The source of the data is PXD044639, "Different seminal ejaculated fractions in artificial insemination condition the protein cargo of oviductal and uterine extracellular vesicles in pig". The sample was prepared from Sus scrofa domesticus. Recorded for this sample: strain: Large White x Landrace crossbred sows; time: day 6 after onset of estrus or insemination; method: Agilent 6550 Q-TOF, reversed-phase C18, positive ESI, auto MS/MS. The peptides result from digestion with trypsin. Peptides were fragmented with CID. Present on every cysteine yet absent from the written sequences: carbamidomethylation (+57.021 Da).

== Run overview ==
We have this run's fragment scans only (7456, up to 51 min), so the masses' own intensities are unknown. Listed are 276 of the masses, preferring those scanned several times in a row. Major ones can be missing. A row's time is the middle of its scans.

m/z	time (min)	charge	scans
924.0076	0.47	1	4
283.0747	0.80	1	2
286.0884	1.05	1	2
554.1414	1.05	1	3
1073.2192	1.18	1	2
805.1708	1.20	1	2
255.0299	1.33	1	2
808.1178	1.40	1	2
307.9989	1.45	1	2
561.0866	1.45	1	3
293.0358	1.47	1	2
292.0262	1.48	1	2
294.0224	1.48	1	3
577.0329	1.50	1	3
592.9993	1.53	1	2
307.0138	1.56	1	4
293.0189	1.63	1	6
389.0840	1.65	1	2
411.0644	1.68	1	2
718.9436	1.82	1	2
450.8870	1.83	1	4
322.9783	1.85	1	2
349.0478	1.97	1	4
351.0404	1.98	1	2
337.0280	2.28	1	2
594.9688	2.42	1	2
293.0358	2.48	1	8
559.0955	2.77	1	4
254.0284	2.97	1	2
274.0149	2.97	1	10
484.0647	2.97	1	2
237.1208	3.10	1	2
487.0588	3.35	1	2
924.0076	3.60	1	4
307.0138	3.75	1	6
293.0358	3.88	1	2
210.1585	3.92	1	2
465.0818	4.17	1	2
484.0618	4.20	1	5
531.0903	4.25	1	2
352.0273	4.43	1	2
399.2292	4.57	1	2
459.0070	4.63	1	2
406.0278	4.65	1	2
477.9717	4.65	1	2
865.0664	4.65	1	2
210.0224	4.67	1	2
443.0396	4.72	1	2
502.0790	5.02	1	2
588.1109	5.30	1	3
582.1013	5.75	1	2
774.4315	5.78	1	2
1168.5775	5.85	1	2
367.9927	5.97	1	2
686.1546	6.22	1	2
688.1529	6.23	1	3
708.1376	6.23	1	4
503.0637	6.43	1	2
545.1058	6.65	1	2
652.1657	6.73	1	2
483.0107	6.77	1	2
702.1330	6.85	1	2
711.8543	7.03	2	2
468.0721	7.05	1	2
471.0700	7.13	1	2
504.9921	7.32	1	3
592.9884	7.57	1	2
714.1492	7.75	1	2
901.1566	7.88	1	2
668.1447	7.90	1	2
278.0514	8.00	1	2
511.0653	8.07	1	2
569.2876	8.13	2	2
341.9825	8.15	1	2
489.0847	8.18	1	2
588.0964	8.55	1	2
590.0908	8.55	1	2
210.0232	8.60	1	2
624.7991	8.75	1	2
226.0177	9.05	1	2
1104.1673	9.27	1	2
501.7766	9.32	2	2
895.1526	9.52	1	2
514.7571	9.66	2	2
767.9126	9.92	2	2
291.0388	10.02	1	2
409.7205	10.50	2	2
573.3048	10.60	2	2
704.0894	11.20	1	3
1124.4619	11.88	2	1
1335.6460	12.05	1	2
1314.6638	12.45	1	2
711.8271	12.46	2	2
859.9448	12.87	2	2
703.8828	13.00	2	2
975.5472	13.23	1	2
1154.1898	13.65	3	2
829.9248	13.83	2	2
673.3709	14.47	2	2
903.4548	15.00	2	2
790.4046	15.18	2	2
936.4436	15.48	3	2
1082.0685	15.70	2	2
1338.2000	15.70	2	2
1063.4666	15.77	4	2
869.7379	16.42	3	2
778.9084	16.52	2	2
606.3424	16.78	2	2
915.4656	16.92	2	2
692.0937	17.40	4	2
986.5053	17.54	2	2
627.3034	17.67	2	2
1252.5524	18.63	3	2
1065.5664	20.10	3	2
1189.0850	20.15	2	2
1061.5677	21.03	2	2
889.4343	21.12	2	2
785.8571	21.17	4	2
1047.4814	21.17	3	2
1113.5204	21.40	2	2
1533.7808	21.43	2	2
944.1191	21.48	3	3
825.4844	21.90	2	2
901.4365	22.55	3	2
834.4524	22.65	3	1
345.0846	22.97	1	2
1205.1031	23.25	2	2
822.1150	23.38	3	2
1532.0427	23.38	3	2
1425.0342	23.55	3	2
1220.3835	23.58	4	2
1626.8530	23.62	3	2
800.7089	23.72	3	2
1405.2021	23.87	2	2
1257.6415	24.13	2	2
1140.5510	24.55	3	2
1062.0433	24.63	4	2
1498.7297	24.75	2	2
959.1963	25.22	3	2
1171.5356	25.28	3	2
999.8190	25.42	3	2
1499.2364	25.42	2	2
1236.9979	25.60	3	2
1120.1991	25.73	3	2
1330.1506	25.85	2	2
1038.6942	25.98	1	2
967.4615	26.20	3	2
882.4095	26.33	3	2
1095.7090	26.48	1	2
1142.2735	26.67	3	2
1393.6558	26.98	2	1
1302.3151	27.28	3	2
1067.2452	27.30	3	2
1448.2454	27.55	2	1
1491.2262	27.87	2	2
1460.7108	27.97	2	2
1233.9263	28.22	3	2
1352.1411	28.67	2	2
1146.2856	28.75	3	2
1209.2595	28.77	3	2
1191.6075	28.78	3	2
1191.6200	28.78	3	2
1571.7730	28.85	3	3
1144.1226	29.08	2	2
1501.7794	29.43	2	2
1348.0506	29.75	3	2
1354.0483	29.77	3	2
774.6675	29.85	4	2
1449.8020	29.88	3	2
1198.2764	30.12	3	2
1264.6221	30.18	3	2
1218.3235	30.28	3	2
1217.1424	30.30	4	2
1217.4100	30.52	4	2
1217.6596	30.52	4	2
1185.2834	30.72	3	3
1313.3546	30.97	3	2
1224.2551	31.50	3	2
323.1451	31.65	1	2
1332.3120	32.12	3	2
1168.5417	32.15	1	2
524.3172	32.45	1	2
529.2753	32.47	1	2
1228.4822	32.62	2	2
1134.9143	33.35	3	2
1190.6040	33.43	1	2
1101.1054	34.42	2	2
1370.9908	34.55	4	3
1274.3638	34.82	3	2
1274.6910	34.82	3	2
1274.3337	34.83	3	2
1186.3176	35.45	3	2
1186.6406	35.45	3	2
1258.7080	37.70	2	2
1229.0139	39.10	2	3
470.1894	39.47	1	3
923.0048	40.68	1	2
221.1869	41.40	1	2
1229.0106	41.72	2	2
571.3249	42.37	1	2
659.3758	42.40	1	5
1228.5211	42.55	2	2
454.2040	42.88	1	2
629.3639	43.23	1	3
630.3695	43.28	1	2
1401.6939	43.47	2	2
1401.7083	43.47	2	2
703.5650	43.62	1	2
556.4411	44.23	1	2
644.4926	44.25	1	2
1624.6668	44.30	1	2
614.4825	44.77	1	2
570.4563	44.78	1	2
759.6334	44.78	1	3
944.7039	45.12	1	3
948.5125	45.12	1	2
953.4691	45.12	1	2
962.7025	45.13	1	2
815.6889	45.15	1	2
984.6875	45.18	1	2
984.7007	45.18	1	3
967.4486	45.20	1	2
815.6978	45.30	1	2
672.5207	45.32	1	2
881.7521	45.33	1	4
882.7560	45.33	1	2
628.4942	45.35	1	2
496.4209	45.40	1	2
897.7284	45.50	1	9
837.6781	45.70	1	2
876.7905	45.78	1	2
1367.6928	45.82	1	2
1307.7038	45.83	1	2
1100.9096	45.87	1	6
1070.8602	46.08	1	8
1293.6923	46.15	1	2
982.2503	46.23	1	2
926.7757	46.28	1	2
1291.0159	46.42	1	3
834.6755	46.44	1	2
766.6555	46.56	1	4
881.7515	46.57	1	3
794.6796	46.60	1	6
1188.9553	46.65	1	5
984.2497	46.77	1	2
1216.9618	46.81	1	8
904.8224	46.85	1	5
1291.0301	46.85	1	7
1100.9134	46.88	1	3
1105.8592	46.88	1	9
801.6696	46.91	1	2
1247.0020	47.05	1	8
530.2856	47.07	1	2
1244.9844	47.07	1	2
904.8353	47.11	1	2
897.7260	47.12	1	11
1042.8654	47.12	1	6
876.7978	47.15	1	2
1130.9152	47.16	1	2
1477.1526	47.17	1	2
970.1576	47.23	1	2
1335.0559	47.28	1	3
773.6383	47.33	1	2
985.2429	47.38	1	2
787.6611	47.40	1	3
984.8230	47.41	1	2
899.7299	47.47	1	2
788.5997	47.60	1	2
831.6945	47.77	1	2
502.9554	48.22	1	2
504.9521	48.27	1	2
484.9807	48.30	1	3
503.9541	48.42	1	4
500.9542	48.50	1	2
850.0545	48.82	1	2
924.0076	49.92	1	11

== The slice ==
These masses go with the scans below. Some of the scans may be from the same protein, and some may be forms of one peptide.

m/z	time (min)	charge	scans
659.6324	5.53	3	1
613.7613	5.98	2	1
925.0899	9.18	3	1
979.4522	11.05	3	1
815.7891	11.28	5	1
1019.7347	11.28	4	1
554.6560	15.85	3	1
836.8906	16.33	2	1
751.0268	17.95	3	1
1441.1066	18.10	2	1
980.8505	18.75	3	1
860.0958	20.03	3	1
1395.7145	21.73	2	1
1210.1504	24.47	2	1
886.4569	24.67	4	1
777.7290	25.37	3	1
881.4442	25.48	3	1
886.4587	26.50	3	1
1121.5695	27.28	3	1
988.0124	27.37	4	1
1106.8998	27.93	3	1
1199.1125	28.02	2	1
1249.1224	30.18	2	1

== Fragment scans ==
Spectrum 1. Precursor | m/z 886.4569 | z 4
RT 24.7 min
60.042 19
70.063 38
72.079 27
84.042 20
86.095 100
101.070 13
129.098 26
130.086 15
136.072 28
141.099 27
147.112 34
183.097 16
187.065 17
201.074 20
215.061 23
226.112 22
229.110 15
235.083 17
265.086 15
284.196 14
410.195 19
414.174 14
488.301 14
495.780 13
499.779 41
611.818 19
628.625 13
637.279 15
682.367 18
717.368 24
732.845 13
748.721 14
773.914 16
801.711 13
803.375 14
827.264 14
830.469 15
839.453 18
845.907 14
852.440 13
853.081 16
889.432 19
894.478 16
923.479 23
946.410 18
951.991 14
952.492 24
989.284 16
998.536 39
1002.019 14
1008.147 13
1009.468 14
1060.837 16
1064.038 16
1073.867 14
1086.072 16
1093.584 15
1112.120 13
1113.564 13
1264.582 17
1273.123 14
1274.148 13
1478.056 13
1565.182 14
Peak labels: y1+ +K 147.112, y4+ +VLE 488.301, y6+ +DN 717.368, y7+ +L 830.469, y9+ +PA 998.536, y9++ 499.779, y10+ +D 1113.564, b3++ +NHL 183.097, b9+ 1009.468, b11++ +GR 611.818, b16++ 894.478, b17++ +D 951.991, b23++ 1273.123, y1-NH3+ 130.086, b2-NH3+ 235.083, P immonium 70.063, V immonium 72.079, E-H2O immonium 84.042, L/I immonium 86.095, b17++ 13C 952.492
Rank 1: NHLEDSLSLGRPLLIEDVGEELDPALDNVLEK
ID confidence: 90%
Runners-up: none
Source protein: AAA+ ATPase domain-containing protein (DNAH5, A0A8D2ADW2)

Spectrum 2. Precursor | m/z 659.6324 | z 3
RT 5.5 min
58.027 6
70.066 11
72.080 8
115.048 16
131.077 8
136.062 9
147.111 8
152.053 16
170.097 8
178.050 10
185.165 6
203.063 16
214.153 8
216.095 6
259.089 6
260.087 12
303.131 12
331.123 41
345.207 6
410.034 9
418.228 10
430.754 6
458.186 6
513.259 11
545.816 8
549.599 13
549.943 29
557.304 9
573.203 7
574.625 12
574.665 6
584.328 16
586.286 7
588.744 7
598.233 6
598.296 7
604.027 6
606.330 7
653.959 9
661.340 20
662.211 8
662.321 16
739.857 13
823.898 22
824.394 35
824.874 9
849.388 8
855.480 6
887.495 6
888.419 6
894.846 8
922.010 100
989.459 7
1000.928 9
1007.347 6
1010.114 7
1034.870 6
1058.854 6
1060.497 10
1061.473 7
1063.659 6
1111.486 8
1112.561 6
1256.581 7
Peak labels: y1+ +K 147.111, y4+ +PSS 418.228, y15++ 739.857, y17++ +PA 823.898, b2+ +SD 203.063, b3+ +G 260.087, b4+ +A 331.123, a4+ 303.131, precursor-NH3+++ 653.959, P immonium 70.066, y17++ 13C 824.394
Rank 1: SDGAPASDSKPSSTEAAPSSK
ID confidence: 90%
Runners-up: none
Source protein: Brain abundant membrane attached signal protein 1 (BASP1, A0A8D0PSH7)

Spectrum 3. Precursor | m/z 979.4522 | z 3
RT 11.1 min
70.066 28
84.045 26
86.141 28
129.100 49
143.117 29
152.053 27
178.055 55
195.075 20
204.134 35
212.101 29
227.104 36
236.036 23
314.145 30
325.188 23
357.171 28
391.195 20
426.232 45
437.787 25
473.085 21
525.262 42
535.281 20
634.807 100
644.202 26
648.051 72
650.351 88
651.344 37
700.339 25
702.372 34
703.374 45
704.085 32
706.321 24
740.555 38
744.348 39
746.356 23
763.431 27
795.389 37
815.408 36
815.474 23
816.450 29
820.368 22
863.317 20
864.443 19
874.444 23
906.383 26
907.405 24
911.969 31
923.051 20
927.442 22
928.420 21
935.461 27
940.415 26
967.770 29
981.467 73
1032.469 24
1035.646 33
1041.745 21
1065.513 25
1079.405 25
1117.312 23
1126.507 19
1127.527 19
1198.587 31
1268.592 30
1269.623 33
Peak labels: y2+ +GK 204.134, y8+ 744.348, y13+ 1268.592, y13++ 634.807, b4+ 357.171, b11+ 1127.527, b18++ 940.415, b8-NH3++ 391.195, b10-NH3+ 981.467, a2+ 143.117, PNL internal 325.188, Q(deam)KPA internal 426.232, PNLEA internal 525.262, P immonium 70.066, E-H2O immonium 84.045
Rank 1: VAGESQ(deam)KPAEEPEGEEPNLEAGPEAADGK
ID confidence: 40%
Runners-up: VAGESQKPAEEPEGEEPNLEAGPEAADGK via the M+1 peak (prob. 15%)
Either deamidation, or the instrument picked a heavier isotope.
Source protein: CHD9 neighbor (CHD9NB, A0A8W4FNA7), if the peptide is right

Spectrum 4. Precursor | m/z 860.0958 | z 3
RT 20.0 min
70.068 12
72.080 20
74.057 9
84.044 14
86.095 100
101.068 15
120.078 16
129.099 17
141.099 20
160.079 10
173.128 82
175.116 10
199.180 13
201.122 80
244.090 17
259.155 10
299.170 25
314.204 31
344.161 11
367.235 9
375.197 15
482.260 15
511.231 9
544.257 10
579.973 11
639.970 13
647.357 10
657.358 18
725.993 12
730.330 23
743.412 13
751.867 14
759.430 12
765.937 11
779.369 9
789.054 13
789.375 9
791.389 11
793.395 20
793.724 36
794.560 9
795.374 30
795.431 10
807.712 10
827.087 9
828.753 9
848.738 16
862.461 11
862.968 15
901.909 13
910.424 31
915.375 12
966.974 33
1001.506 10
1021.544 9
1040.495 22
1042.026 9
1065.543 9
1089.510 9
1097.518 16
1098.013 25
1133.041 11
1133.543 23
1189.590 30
Peak labels: y1+ +R 175.116, y6+ 657.358, y13++ 751.867, y14++ +S 795.374, y16++ +TE 910.424, y17++ +L 966.974, y18++ +F 1040.495, y19++ +N 1097.518, y20++ +A 1133.041, y21++ +L 1189.590, b2+ +TV 201.122, b3+ +L 314.204, b7+ 759.430, y16-NH3++ 901.909, b4-H2O+ 367.235, b5-NH3+ 482.260, a2+ 173.128, LAN internal 299.170, NFL internal 375.197, P immonium 70.068, V immonium 72.080, E-H2O immonium 84.044, L/I immonium 86.095, F immonium 120.078, y19++ 13C 1098.013, y20++ 13C 1133.543
Rank 1: TVLANFLTESSDITEYHPTQGVR
ID confidence: 90%
Runners-up: none
Source protein: Intraflagellar transport protein 22 homolog (IFT22, A0A8D2BLS8)

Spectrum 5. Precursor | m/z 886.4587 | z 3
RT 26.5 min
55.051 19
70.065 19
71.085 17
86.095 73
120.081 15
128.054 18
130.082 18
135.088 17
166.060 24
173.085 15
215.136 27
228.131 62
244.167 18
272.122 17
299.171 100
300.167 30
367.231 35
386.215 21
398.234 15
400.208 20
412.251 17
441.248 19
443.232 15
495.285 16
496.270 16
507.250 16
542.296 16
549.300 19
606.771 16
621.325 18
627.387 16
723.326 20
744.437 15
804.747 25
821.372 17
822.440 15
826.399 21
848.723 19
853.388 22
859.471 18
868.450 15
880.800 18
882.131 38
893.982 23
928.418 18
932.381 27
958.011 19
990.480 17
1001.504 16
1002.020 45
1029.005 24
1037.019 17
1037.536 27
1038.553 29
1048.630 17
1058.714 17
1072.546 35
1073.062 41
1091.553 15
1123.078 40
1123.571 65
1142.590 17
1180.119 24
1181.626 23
Peak labels: no ion series assigned
Rank 1: no peptide assigned

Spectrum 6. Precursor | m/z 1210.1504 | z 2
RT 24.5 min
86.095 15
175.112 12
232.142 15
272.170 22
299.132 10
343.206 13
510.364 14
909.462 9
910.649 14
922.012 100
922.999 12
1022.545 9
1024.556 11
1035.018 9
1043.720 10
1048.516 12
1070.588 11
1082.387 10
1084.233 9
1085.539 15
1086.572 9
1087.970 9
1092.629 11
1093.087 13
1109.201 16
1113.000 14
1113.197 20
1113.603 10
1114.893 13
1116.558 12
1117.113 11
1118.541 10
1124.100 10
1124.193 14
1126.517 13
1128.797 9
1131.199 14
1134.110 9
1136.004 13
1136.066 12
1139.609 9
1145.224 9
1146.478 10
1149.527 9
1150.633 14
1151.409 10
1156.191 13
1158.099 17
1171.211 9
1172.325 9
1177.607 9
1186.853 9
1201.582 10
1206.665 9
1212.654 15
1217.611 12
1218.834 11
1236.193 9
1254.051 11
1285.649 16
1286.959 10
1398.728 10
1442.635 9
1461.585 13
Peak labels: y2+ +PR 272.170, y3+ +A 343.206, y10+ 1085.539, b5+ 510.364, b9+ 1022.545, b11+ +IA 1206.665, L/I immonium 86.095
Rank 1: ILGLIADYYIAQGLSEDQLAPR
ID confidence: 90%
Runners-up: none
Source protein: Radial spoke head protein 9 homolog (RSPH9, A0A8D0K4D1)

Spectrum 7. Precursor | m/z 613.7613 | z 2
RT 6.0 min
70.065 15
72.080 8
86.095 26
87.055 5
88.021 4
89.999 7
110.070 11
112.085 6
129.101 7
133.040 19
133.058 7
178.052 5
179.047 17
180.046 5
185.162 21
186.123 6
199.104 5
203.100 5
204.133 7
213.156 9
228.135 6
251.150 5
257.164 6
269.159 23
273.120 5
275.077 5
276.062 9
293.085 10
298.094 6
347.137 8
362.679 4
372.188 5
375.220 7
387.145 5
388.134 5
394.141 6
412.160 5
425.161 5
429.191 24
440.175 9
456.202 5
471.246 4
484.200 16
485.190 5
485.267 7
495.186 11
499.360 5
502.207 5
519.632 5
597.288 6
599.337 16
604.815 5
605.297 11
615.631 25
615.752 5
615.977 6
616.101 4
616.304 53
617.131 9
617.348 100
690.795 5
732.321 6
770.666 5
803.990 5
Peak labels: y1+ +C 179.047, y2+ +N 293.085, y3+ +T 394.141, y4+ +T 495.186, b2+ +IV 213.156, b5+ +SNA 485.267, b7+ +SC 732.321, y2-H2O+ 275.077, y2-NH3+ 276.062, a2+ 185.162, V immonium 72.080, L/I immonium 86.095, N immonium 87.055
Rank 1: IVSNASCTTNC
ID confidence: 75%
Runners-up: none
Source protein: Glyceraldehyde-3-phosphate dehydrogenase (GAPDH, P00355), if the peptide is right

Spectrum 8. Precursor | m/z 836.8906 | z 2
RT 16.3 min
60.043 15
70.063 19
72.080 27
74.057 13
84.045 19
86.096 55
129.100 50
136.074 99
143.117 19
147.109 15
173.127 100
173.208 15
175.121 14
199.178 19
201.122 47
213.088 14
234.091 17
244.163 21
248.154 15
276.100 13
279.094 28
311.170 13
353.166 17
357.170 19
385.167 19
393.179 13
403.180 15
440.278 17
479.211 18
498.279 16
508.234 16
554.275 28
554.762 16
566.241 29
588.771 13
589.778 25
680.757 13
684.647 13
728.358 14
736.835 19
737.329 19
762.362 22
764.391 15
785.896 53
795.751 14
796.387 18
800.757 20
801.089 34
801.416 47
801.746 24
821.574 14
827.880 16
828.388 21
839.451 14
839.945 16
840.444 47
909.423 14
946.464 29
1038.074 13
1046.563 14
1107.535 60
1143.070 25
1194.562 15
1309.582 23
Peak labels: y1+ +R 175.121, y6+ 762.362, y7+ +F 909.423, y9+ +PT 1107.535, y9++ 554.275, y10+ +S 1194.562, y11+ +D 1309.582, y12++ +Y 736.835, b2+ +SL 201.122, b4+ +YD 479.211, b5+ +S 566.241, y10-H2O++ 588.771, a2+ 173.127, precursor-H2O++ 827.880, precursor-NH3++ 828.388, P immonium 70.063, E-H2O immonium 84.045, L/I immonium 86.096, Y immonium 136.074
Rank 1: SLYDSPTFTEDLER
ID confidence: 99%
Runners-up: none
Source protein: Angiotensin-converting enzyme (ACE, F1RRW5)

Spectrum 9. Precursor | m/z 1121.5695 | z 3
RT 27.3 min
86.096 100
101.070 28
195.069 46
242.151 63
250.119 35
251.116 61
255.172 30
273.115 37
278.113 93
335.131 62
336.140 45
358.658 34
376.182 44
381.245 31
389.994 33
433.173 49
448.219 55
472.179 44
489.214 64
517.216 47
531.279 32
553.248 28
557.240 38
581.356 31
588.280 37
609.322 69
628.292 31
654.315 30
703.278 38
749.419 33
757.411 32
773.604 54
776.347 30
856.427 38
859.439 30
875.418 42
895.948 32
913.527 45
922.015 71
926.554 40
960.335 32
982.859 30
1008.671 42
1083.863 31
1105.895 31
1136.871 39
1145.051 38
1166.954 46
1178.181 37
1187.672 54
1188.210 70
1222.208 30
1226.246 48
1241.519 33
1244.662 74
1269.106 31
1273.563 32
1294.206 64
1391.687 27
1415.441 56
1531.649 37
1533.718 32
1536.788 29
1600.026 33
Peak labels: y10++ 609.322, y22++ 1244.662, y23++ +V 1294.206, b2+ +NY 278.113, b3+ +G 335.131, b4+ +I 448.219, b7+ +EQA 776.347, b8+ +V 875.418, a2+ 250.119, SLCQ internal 489.214, L/I immonium 86.096, Q immonium 101.070
Rank 1: NYGIEQAVSLCQELLASGLVPGLHFYTLNR
ID confidence: 60%
Runners-up: none
Source protein: Methylenetetrahydrofolate reductase (MTHFR, A0A8D1YQU9), if the peptide is right

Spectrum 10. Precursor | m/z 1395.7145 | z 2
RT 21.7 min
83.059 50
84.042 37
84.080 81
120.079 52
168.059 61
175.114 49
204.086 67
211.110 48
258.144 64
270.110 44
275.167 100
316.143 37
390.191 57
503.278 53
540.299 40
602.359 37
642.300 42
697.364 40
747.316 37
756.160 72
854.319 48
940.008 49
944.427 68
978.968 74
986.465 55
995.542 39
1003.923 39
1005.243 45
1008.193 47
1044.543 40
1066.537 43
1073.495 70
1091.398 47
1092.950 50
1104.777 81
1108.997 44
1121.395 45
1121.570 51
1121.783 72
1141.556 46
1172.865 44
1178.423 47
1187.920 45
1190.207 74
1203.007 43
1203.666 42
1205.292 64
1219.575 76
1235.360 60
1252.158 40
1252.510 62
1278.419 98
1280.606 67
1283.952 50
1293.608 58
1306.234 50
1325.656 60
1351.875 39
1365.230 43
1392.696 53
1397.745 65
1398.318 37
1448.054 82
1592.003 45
Peak labels: y2+ +QK 275.167, y3+ +D 390.191, y4+ +L 503.278, y5+ +V 602.359, b6+ 697.364, y2-NH3+ 258.144, E-H2O immonium 84.042, K-NH3 immonium 84.080, F immonium 120.079
Rank 1: ILFHGEGDQEPELEPGDVIIVLDQK
ID confidence: 60%
Runners-up: AQVRHSLGVRATETPPSPGSTLGGEER via the M+1 peak (prob. 5%)
Another sequence also explains some of the peaks.
Source protein: DnaJ heat shock protein family (Hsp40) member A4 (A0A8D1HV67), if the peptide is right

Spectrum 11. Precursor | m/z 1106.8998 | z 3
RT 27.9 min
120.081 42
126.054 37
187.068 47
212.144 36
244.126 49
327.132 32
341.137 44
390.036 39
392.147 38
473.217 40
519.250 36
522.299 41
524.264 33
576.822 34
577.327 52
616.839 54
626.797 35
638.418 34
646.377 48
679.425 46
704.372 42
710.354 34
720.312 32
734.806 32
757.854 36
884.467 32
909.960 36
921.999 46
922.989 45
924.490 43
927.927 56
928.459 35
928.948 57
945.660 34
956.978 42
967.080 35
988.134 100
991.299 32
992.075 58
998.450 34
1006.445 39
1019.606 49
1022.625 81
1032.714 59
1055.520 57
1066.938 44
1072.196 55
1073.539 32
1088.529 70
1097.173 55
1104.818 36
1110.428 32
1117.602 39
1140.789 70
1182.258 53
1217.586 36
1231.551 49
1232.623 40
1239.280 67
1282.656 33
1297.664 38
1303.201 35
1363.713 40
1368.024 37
Peak labels: y4+ 519.250, y9+ 1073.539, y17++ 927.927, b4+ 473.217
Rank 1: ETLEIEPILIIISPGADPSQELQELANTER
ID confidence: 60%
Runners-up: AAGGSSDPFLCPPRPLEGLPRTPM(ox)ALPVDRK (prob. 5%)
Another sequence also explains some of the peaks.
Source protein: Cytoplasmic dynein 2 heavy chain 1 (A0A8D0U978), if the peptide is right

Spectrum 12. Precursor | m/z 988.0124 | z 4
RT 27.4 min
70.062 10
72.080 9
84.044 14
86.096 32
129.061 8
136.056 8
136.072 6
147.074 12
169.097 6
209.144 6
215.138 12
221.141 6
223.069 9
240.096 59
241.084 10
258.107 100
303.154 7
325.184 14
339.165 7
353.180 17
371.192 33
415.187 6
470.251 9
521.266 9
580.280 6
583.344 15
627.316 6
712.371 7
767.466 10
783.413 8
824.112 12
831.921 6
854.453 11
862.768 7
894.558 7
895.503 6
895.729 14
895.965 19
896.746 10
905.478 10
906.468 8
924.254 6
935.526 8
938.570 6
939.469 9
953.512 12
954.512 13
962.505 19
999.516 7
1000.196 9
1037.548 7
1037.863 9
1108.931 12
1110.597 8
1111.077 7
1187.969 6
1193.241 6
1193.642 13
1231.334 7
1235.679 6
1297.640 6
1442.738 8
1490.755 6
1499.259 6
Peak labels: y6+ 712.371, y7+ +A 783.413, y8+ +A 854.453, y20++ 954.512, y30+++ 999.516, y36+++ 1193.642, y37+++ +I 1231.334, b2+ +EQ 258.107, b3+ +I 371.192, b9+ 953.512, b2-H2O+ 240.096, b2-NH3+ 241.084, b3-H2O+ 353.180, b5-H2O+ 521.266, b9-H2O+ 935.526, PA internal 169.097, TL internal 215.138, PASTLL internal 583.344, V immonium 72.080, E-H2O immonium 84.044, L/I immonium 86.096
Rank 1: EQIPASTLLLAVEDPEVHVGSGGATLNALLVAAEHLSAR
ID confidence: 60%
Runners-up: none
Source protein: L-fucose kinase (A0A8D0QM25), if the peptide is right

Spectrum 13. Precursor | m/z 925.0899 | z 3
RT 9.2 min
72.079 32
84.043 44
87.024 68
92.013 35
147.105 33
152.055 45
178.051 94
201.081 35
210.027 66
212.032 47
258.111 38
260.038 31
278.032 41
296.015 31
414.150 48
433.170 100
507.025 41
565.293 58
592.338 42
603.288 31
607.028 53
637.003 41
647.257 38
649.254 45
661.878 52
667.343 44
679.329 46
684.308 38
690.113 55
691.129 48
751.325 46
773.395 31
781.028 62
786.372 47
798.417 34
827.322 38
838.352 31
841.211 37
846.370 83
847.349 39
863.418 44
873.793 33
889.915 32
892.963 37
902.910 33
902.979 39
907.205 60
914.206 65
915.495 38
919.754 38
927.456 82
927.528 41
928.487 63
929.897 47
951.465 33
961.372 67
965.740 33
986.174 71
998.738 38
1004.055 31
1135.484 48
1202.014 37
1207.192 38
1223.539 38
Peak labels: y7+ 773.395, y9+ +AA 915.495, b3+ +AEG 258.111, b18++ 929.897, V immonium 72.079
Rank 1: AEGAGTEEEGTPKENETQAAAETPEVK
ID confidence: 60%
Runners-up: none
Source protein: Brain abundant membrane attached signal protein 1 (BASP1, A0A8D0PSH7), if the peptide is right

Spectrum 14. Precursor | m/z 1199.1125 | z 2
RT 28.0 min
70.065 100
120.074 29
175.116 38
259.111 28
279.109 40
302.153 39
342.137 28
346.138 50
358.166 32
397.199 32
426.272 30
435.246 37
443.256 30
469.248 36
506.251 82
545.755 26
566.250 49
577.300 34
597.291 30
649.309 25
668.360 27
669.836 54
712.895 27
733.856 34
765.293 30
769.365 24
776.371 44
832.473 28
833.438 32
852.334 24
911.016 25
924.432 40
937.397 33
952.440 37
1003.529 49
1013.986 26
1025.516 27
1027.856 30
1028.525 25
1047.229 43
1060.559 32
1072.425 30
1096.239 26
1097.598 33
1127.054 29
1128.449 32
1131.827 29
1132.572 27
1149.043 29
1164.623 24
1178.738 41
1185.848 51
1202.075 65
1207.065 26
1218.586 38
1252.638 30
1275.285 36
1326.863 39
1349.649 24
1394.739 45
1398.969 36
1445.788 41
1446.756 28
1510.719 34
Peak labels: y1+ +R 175.116, y4+ +ETT 506.251, y7+ +DLV 833.438, y9+ +VA 1003.529, y10+ +E 1132.572, y13+ +SLL 1445.788, b8+ 952.440, b2-H2O+ 259.111, b6-NH3+ 765.293, a8+ 924.432
Rank 1: EFYNLDGLSLLEVADLVETTR
ID confidence: 90%
Runners-up: none
Source protein: Cytoplasmic dynein 2 heavy chain 1 (A0A8D0U978)

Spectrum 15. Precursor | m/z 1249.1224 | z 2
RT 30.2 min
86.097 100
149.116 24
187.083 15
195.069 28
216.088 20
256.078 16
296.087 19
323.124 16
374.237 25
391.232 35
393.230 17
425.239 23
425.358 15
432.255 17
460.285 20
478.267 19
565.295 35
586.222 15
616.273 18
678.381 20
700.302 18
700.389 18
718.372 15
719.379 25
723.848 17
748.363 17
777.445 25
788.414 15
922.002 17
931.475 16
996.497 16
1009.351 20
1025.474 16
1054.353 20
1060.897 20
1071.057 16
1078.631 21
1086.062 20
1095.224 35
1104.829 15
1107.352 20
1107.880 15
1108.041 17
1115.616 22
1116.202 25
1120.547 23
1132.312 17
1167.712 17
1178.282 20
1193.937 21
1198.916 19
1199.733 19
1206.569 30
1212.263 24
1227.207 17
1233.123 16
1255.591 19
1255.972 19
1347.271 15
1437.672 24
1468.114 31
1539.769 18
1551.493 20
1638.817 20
Peak labels: y3+ +PFK 391.232, y4+ +S 478.267, y5+ +S 565.295, y6+ +L 678.381, y7+ +V 777.445, b3+ +LFI 374.237, L/I immonium 86.097
Rank 1: LFINEENVNEFLEEVLSSPFK
ID confidence: 90%
Runners-up: none
Source protein: Protein kintoun (POLE2, A0A8D0TSZ9)

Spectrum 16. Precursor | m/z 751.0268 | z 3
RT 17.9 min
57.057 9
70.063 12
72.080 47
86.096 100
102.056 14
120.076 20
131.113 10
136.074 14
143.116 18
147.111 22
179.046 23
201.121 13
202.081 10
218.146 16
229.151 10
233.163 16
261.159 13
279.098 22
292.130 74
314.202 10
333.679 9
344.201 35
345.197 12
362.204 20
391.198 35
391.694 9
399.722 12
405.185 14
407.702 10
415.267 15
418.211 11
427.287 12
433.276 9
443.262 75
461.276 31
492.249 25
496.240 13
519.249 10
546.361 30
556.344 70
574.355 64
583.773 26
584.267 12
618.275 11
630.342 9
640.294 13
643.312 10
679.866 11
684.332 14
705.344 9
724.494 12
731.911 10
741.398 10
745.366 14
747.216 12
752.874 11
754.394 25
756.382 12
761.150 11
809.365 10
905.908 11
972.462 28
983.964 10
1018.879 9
Peak labels: y1+ +K 147.111, y2+ +A 218.146, y4+ +YD 496.240, y5+ +F 643.312, y6+ +L 756.382, y8+ +SE 972.462, b7+ 809.365, b7++ 405.185, b9++ +VE 519.249, b10++ +E 583.773, y2-NH3+ 201.121, precursor-NH3+++ 745.366, V immonium 72.080, L/I immonium 86.096, Y immonium 136.074
Rank 1: DGIEKEHVEEISELFYDAK
ID confidence: 99%
Runners-up: none
Source protein: RuvB-like helicase (RUVBL1, A0A8D1WY77)

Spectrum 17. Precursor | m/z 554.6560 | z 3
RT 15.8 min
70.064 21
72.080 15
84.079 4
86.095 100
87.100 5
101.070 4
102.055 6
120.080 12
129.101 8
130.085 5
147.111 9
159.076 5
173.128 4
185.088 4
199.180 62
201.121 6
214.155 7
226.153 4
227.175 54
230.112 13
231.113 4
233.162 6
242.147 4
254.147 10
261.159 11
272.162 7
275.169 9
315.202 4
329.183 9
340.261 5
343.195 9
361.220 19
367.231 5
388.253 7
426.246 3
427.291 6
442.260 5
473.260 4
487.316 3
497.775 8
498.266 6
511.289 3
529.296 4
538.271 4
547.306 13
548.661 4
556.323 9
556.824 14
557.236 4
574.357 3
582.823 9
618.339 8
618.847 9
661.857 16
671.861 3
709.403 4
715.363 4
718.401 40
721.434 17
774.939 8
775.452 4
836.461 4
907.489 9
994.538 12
Peak labels: y1+ +K 147.111, y2+ +Q 275.169, y3+ +I 388.253, y4+ +V 487.316, y6+ +PH 721.434, y6++ 361.220, y7+ +D 836.461, y8+ +A 907.489, y9+ +S 994.538, y9++ 497.775, y10++ +V 547.306, y11++ +A 582.823, y12++ +A 618.339, y13++ +S 661.857, y14++ +L 718.401, y15++ +L 774.939, b2+ +LL 227.175, b3+ +L 340.261, b4+ +S 427.291, y1-H2O+ 129.101, y1-NH3+ 130.085, y14-H2O++ 709.403, a2+ 199.180, precursor-H2O+++ 548.661, SA internal 159.076, IQ-CO internal 214.155, SAA internal 230.112, IQ internal 242.147, LSA-H2O internal 254.147, LSA internal 272.162, SAAV internal 329.183, LSAA internal 343.195, P immonium 70.064, V immonium 72.080, L/I immonium 86.095, Q immonium 101.070, L/I immonium 13C 87.100
Rank 1: LLLSAAVSADPHVIQK
ID confidence: 99%
Runners-up: none
Source protein: Oviduct-specific glycoprotein (OVGP1, Q28990)

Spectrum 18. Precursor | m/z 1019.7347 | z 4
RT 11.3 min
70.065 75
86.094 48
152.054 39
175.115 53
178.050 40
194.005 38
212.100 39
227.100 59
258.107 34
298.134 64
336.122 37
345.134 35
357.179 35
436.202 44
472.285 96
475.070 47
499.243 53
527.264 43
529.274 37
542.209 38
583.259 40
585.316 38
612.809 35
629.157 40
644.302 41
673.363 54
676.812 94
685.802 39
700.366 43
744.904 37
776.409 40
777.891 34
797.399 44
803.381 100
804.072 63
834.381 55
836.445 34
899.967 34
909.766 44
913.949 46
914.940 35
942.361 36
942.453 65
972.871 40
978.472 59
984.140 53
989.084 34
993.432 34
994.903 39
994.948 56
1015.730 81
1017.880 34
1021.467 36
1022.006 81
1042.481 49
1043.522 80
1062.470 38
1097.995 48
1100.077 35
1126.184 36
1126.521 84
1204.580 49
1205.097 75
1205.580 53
Peak labels: y1+ +R 175.115, y5+ 529.274, y6+ +N(deam) 644.302, y10+ 1043.522, y18++ 913.949, y19++ +G 942.453, y21++ +EA 1042.481, y24++ +PNL 1204.580, y24+++ 803.381, b4+ 357.179, b7+ +SQK 700.366, b8+ +P 797.399, b10++ +AE 499.243, b11+ +E 1126.521, b13++ +PE 676.812, b16++ +GEE 834.381, b12-H2O+ 1205.580, AGE internal 258.107, PEGEE internal 542.209, P immonium 70.065, L/I immonium 86.094
Rank 1: VAGESQKPAEEPEGEEPNLEAGPEAADGKDASLKN(deam)GAPER via the M+1 peak
ID confidence: 25%
Runners-up: none
Source protein: CHD9 neighbor (CHD9NB, A0A8W4FNA7), if the peptide is right

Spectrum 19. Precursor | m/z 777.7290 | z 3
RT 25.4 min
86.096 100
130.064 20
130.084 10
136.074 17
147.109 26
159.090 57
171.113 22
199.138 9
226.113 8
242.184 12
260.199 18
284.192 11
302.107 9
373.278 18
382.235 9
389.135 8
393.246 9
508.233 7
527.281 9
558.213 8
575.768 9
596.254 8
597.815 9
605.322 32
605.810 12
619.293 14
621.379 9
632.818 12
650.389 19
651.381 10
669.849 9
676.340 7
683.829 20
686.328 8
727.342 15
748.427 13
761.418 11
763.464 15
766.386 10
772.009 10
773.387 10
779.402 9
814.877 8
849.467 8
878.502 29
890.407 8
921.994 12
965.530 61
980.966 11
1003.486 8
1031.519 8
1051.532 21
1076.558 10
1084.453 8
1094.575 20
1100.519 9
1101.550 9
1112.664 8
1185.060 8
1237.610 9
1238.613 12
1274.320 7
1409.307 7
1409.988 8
Peak labels: y1+ +K 147.109, y2+ +L 260.199, y3+ +L 373.278, y5+ +NY 650.389, y6+ +I 763.464, y6++ 382.235, y7+ +D 878.502, y8+ +S 965.530, y9+ +E 1094.575, b2+ +IG 171.113, b3+ +L 284.192, b7+ 748.427, b8+ +T 849.467, b10+ +SD 1051.532, b11+ +W 1237.610, b12++ +E 683.829, b13++ +S 727.342, y1-NH3+ 130.084, y2-H2O+ 242.184, y9-H2O+ 1076.558, y19-H2O++ 1100.519, L/I immonium 86.096, Y immonium 136.074, W immonium 159.090, b11+ 13C 1238.613
Rank 1: IGLLDHVTSDWESDINYLLK
ID confidence: 99%
Runners-up: none
Source protein: Angiotensin-converting enzyme (ACE, F1RRW5)

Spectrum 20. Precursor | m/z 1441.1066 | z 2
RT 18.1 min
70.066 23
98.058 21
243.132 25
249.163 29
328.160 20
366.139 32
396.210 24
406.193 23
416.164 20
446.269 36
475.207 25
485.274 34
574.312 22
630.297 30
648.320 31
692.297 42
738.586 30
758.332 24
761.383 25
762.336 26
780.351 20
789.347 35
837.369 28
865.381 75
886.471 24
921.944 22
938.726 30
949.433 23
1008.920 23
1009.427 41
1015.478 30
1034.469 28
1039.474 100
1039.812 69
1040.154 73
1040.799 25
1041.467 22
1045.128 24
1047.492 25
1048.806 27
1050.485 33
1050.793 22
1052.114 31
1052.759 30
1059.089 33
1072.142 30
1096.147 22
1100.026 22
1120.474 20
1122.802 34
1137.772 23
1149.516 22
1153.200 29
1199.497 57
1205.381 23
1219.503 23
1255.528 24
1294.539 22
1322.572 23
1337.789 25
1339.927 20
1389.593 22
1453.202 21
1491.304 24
Peak labels: y5+ 574.312, y10+ 1219.503, y17++ 1008.920, y21++ 1255.528, b2+ +EI 243.132, b5+ +ELY 648.320, b7+ +GC 865.381, b9-H2O+ 1041.467, P immonium 70.066, y17++ 13C 1009.427
Rank 1: EIELYGCPPDFPDEEEEEEEINAK
ID confidence: 60%
Runners-up: none
Source protein: Leucine--tRNA ligase, cytoplasmic (A0A8D1M3I6), if the peptide is right

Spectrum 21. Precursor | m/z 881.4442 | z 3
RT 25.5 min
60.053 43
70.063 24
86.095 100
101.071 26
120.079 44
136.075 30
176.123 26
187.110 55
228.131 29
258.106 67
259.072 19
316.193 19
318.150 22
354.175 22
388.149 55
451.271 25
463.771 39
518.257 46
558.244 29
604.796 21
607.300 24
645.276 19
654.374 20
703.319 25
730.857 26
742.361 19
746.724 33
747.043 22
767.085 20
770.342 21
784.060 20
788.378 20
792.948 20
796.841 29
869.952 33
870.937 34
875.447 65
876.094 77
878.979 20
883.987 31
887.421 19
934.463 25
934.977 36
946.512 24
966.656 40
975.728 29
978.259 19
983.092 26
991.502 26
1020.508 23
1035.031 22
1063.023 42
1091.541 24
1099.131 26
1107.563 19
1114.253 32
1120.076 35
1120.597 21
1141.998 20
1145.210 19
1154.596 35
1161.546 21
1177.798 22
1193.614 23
Peak labels: y9+ 1020.508, y10+ +S 1107.563, y16++ 869.952, y17++ +E 934.463, y20++ +GSL 1063.023, b2+ +QE 258.106, b4+ +FL 518.257, b3-NH3+ 388.149, b5-NH3+ 558.244, b6-NH3+ 645.276, b8-NH3+ 887.421, a1+ 101.071, precursor-H2O+++ 875.447, L/I immonium 86.095, F immonium 120.079
Rank 1: QEFLGSLEGFVNTLSSAEESLKEK
ID confidence: 90%
Runners-up: none
Source protein: AAA+ ATPase domain-containing protein (DNAH5, A0A8D2ADW2)

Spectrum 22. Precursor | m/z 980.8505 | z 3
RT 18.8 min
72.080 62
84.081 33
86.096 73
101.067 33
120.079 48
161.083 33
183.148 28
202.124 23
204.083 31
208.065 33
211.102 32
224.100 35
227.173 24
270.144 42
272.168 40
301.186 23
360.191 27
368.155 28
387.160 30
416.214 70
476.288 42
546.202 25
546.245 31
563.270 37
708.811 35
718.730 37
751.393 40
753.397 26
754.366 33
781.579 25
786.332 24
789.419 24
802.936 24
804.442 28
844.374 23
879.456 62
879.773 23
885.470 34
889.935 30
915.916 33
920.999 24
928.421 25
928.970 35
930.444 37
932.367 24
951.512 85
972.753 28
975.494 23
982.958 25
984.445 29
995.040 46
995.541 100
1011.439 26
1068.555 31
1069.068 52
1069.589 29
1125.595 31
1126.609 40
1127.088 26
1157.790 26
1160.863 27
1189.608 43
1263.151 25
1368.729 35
Peak labels: y13+ 1368.729, y14++ +H 753.397, y15++ +V 802.936, y18++ +PTV 951.512, y19++ +S 995.040, y20++ +F 1068.555, y21++ +N 1125.595, y22++ +Q 1189.608, y23++ +F 1263.151, b4+ 416.214, b5+ +F 563.270, b3-H2O+ 270.144, b5-NH3+ 546.245, V immonium 72.080, K-NH3 immonium 84.081, L/I immonium 86.096, F immonium 120.079, y19++ 13C 995.541
Rank 1: TSVQFQNFSPTVVHPGDLQAQLAVQTK
ID confidence: 90%
Runners-up: none
Source protein: AP-2 complex subunit alpha (AP2A1, A0A4X1VX70)

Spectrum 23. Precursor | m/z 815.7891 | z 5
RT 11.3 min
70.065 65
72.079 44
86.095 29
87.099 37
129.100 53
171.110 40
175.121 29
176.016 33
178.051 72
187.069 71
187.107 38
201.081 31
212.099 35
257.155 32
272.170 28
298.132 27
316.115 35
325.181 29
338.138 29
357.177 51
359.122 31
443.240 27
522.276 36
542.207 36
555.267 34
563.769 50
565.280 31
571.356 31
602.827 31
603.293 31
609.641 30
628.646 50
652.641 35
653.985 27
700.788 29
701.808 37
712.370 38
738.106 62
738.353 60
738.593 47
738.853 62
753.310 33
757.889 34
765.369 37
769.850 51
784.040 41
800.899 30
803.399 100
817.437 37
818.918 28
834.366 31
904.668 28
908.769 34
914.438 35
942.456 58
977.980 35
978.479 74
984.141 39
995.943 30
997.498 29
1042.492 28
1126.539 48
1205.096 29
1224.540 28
Peak labels: y1+ +R 175.121, y8++ 443.240, y10++ +AS 522.276, y15++ 765.369, y16++ +A 800.899, y18+++ +PE 609.641, y19++ +G 942.456, y19+++ 628.646, y20++ +A 977.980, y21++ +E 1042.492, y24+++ +PNL 803.399, b2+ +VA 171.110, b4+ +GE 357.177, b10+ 997.498, b11+ +E 1126.539, b11++ 563.769, b15++ 769.850, b16++ +E 834.366, b11-NH3++ 555.267, b12-H2O++ 603.293, EGE internal 316.115, PEGEE internal 542.207, P immonium 70.065, V immonium 72.079, L/I immonium 86.095, y20++ 13C 978.479
Rank 1: VAGESQKPAEEPEGEEPNLEAGPEAADGKDASLKN(deam)GAPER
ID confidence: 75%
Runners-up: none
Source protein: CHD9 neighbor (CHD9NB, A0A8W4FNA7), if the peptide is right

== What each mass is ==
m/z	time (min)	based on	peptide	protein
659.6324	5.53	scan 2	SDGAPASDSKPSSTEAAPSSK	BASP1
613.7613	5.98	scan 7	IVSNASCTTNC (uncertain)	GAPDH, if the peptide is right
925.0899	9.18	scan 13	AEGAGTEEEGTPKENETQAAAETPEVK (uncertain)	BASP1, if the peptide is right
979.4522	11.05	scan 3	VAGESQ(deam)KPAEEPEGEEPNLEAGPEAADGK (only a guess)	CHD9NB, if the peptide is right
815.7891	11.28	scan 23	VAGESQKPAEEPEGEEPNLEAGPEAADGKDASLKN(deam)GAPER (uncertain)	CHD9NB, if the peptide is right
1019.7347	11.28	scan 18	VAGESQKPAEEPEGEEPNLEAGPEAADGKDASLKN(deam)GAPER via the M+1 peak (only a guess)	CHD9NB, if the peptide is right
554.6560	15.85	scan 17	LLLSAAVSADPHVIQK	OVGP1
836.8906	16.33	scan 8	SLYDSPTFTEDLER	ACE
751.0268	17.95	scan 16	DGIEKEHVEEISELFYDAK	RUVBL1
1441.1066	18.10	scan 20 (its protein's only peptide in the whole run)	EIELYGCPPDFPDEEEEEEEINAK (uncertain)	Leucine--tRNA ligase, cytoplasmic (A0A8D1M3I6), if the peptide is right (rests on one peptide)
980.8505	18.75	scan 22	TSVQFQNFSPTVVHPGDLQAQLAVQTK	AP2A1
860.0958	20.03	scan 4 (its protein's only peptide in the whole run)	TVLANFLTESSDITEYHPTQGVR	IFT22 (rests on one peptide)
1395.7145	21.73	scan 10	ILFHGEGDQEPELEPGDVIIVLDQK (uncertain)	DnaJ heat shock protein family (Hsp40) member A4 (A0A8D1HV67), if the peptide is right
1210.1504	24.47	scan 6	ILGLIADYYIAQGLSEDQLAPR	RSPH9
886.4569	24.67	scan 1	NHLEDSLSLGRPLLIEDVGEELDPALDNVLEK	DNAH5
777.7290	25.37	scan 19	IGLLDHVTSDWESDINYLLK	ACE
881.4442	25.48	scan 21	QEFLGSLEGFVNTLSSAEESLKEK	DNAH5
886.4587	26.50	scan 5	no label	-
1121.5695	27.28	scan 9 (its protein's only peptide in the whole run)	NYGIEQAVSLCQELLASGLVPGLHFYTLNR (uncertain)	MTHFR, if the peptide is right (rests on one peptide)
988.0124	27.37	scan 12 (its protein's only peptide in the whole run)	EQIPASTLLLAVEDPEVHVGSGGATLNALLVAAEHLSAR (uncertain)	L-fucose kinase (A0A8D0QM25), if the peptide is right (rests on one peptide)
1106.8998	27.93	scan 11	ETLEIEPILIIISPGADPSQELQELANTER (uncertain)	Cytoplasmic dynein 2 heavy chain 1 (A0A8D0U978), if the peptide is right
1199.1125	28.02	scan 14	EFYNLDGLSLLEVADLVETTR	Cytoplasmic dynein 2 heavy chain 1 (A0A8D0U978)
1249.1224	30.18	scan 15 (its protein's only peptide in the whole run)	LFINEENVNEFLEEVLSSPFK	POLE2 (rests on one peptide)

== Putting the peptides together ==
- Scans 1 and 21: 2 peptides of AAA+ ATPase domain-containing protein (DNAH5, A0A8D2ADW2). These scans cover residues 197-220 and 3635-3666 of its 4624 residues.
- Scans 8 and 19: 2 peptides of Angiotensin-converting enzyme (ACE, F1RRW5). These scans cover residues 233-246 and 441-460 of its 1309 residues.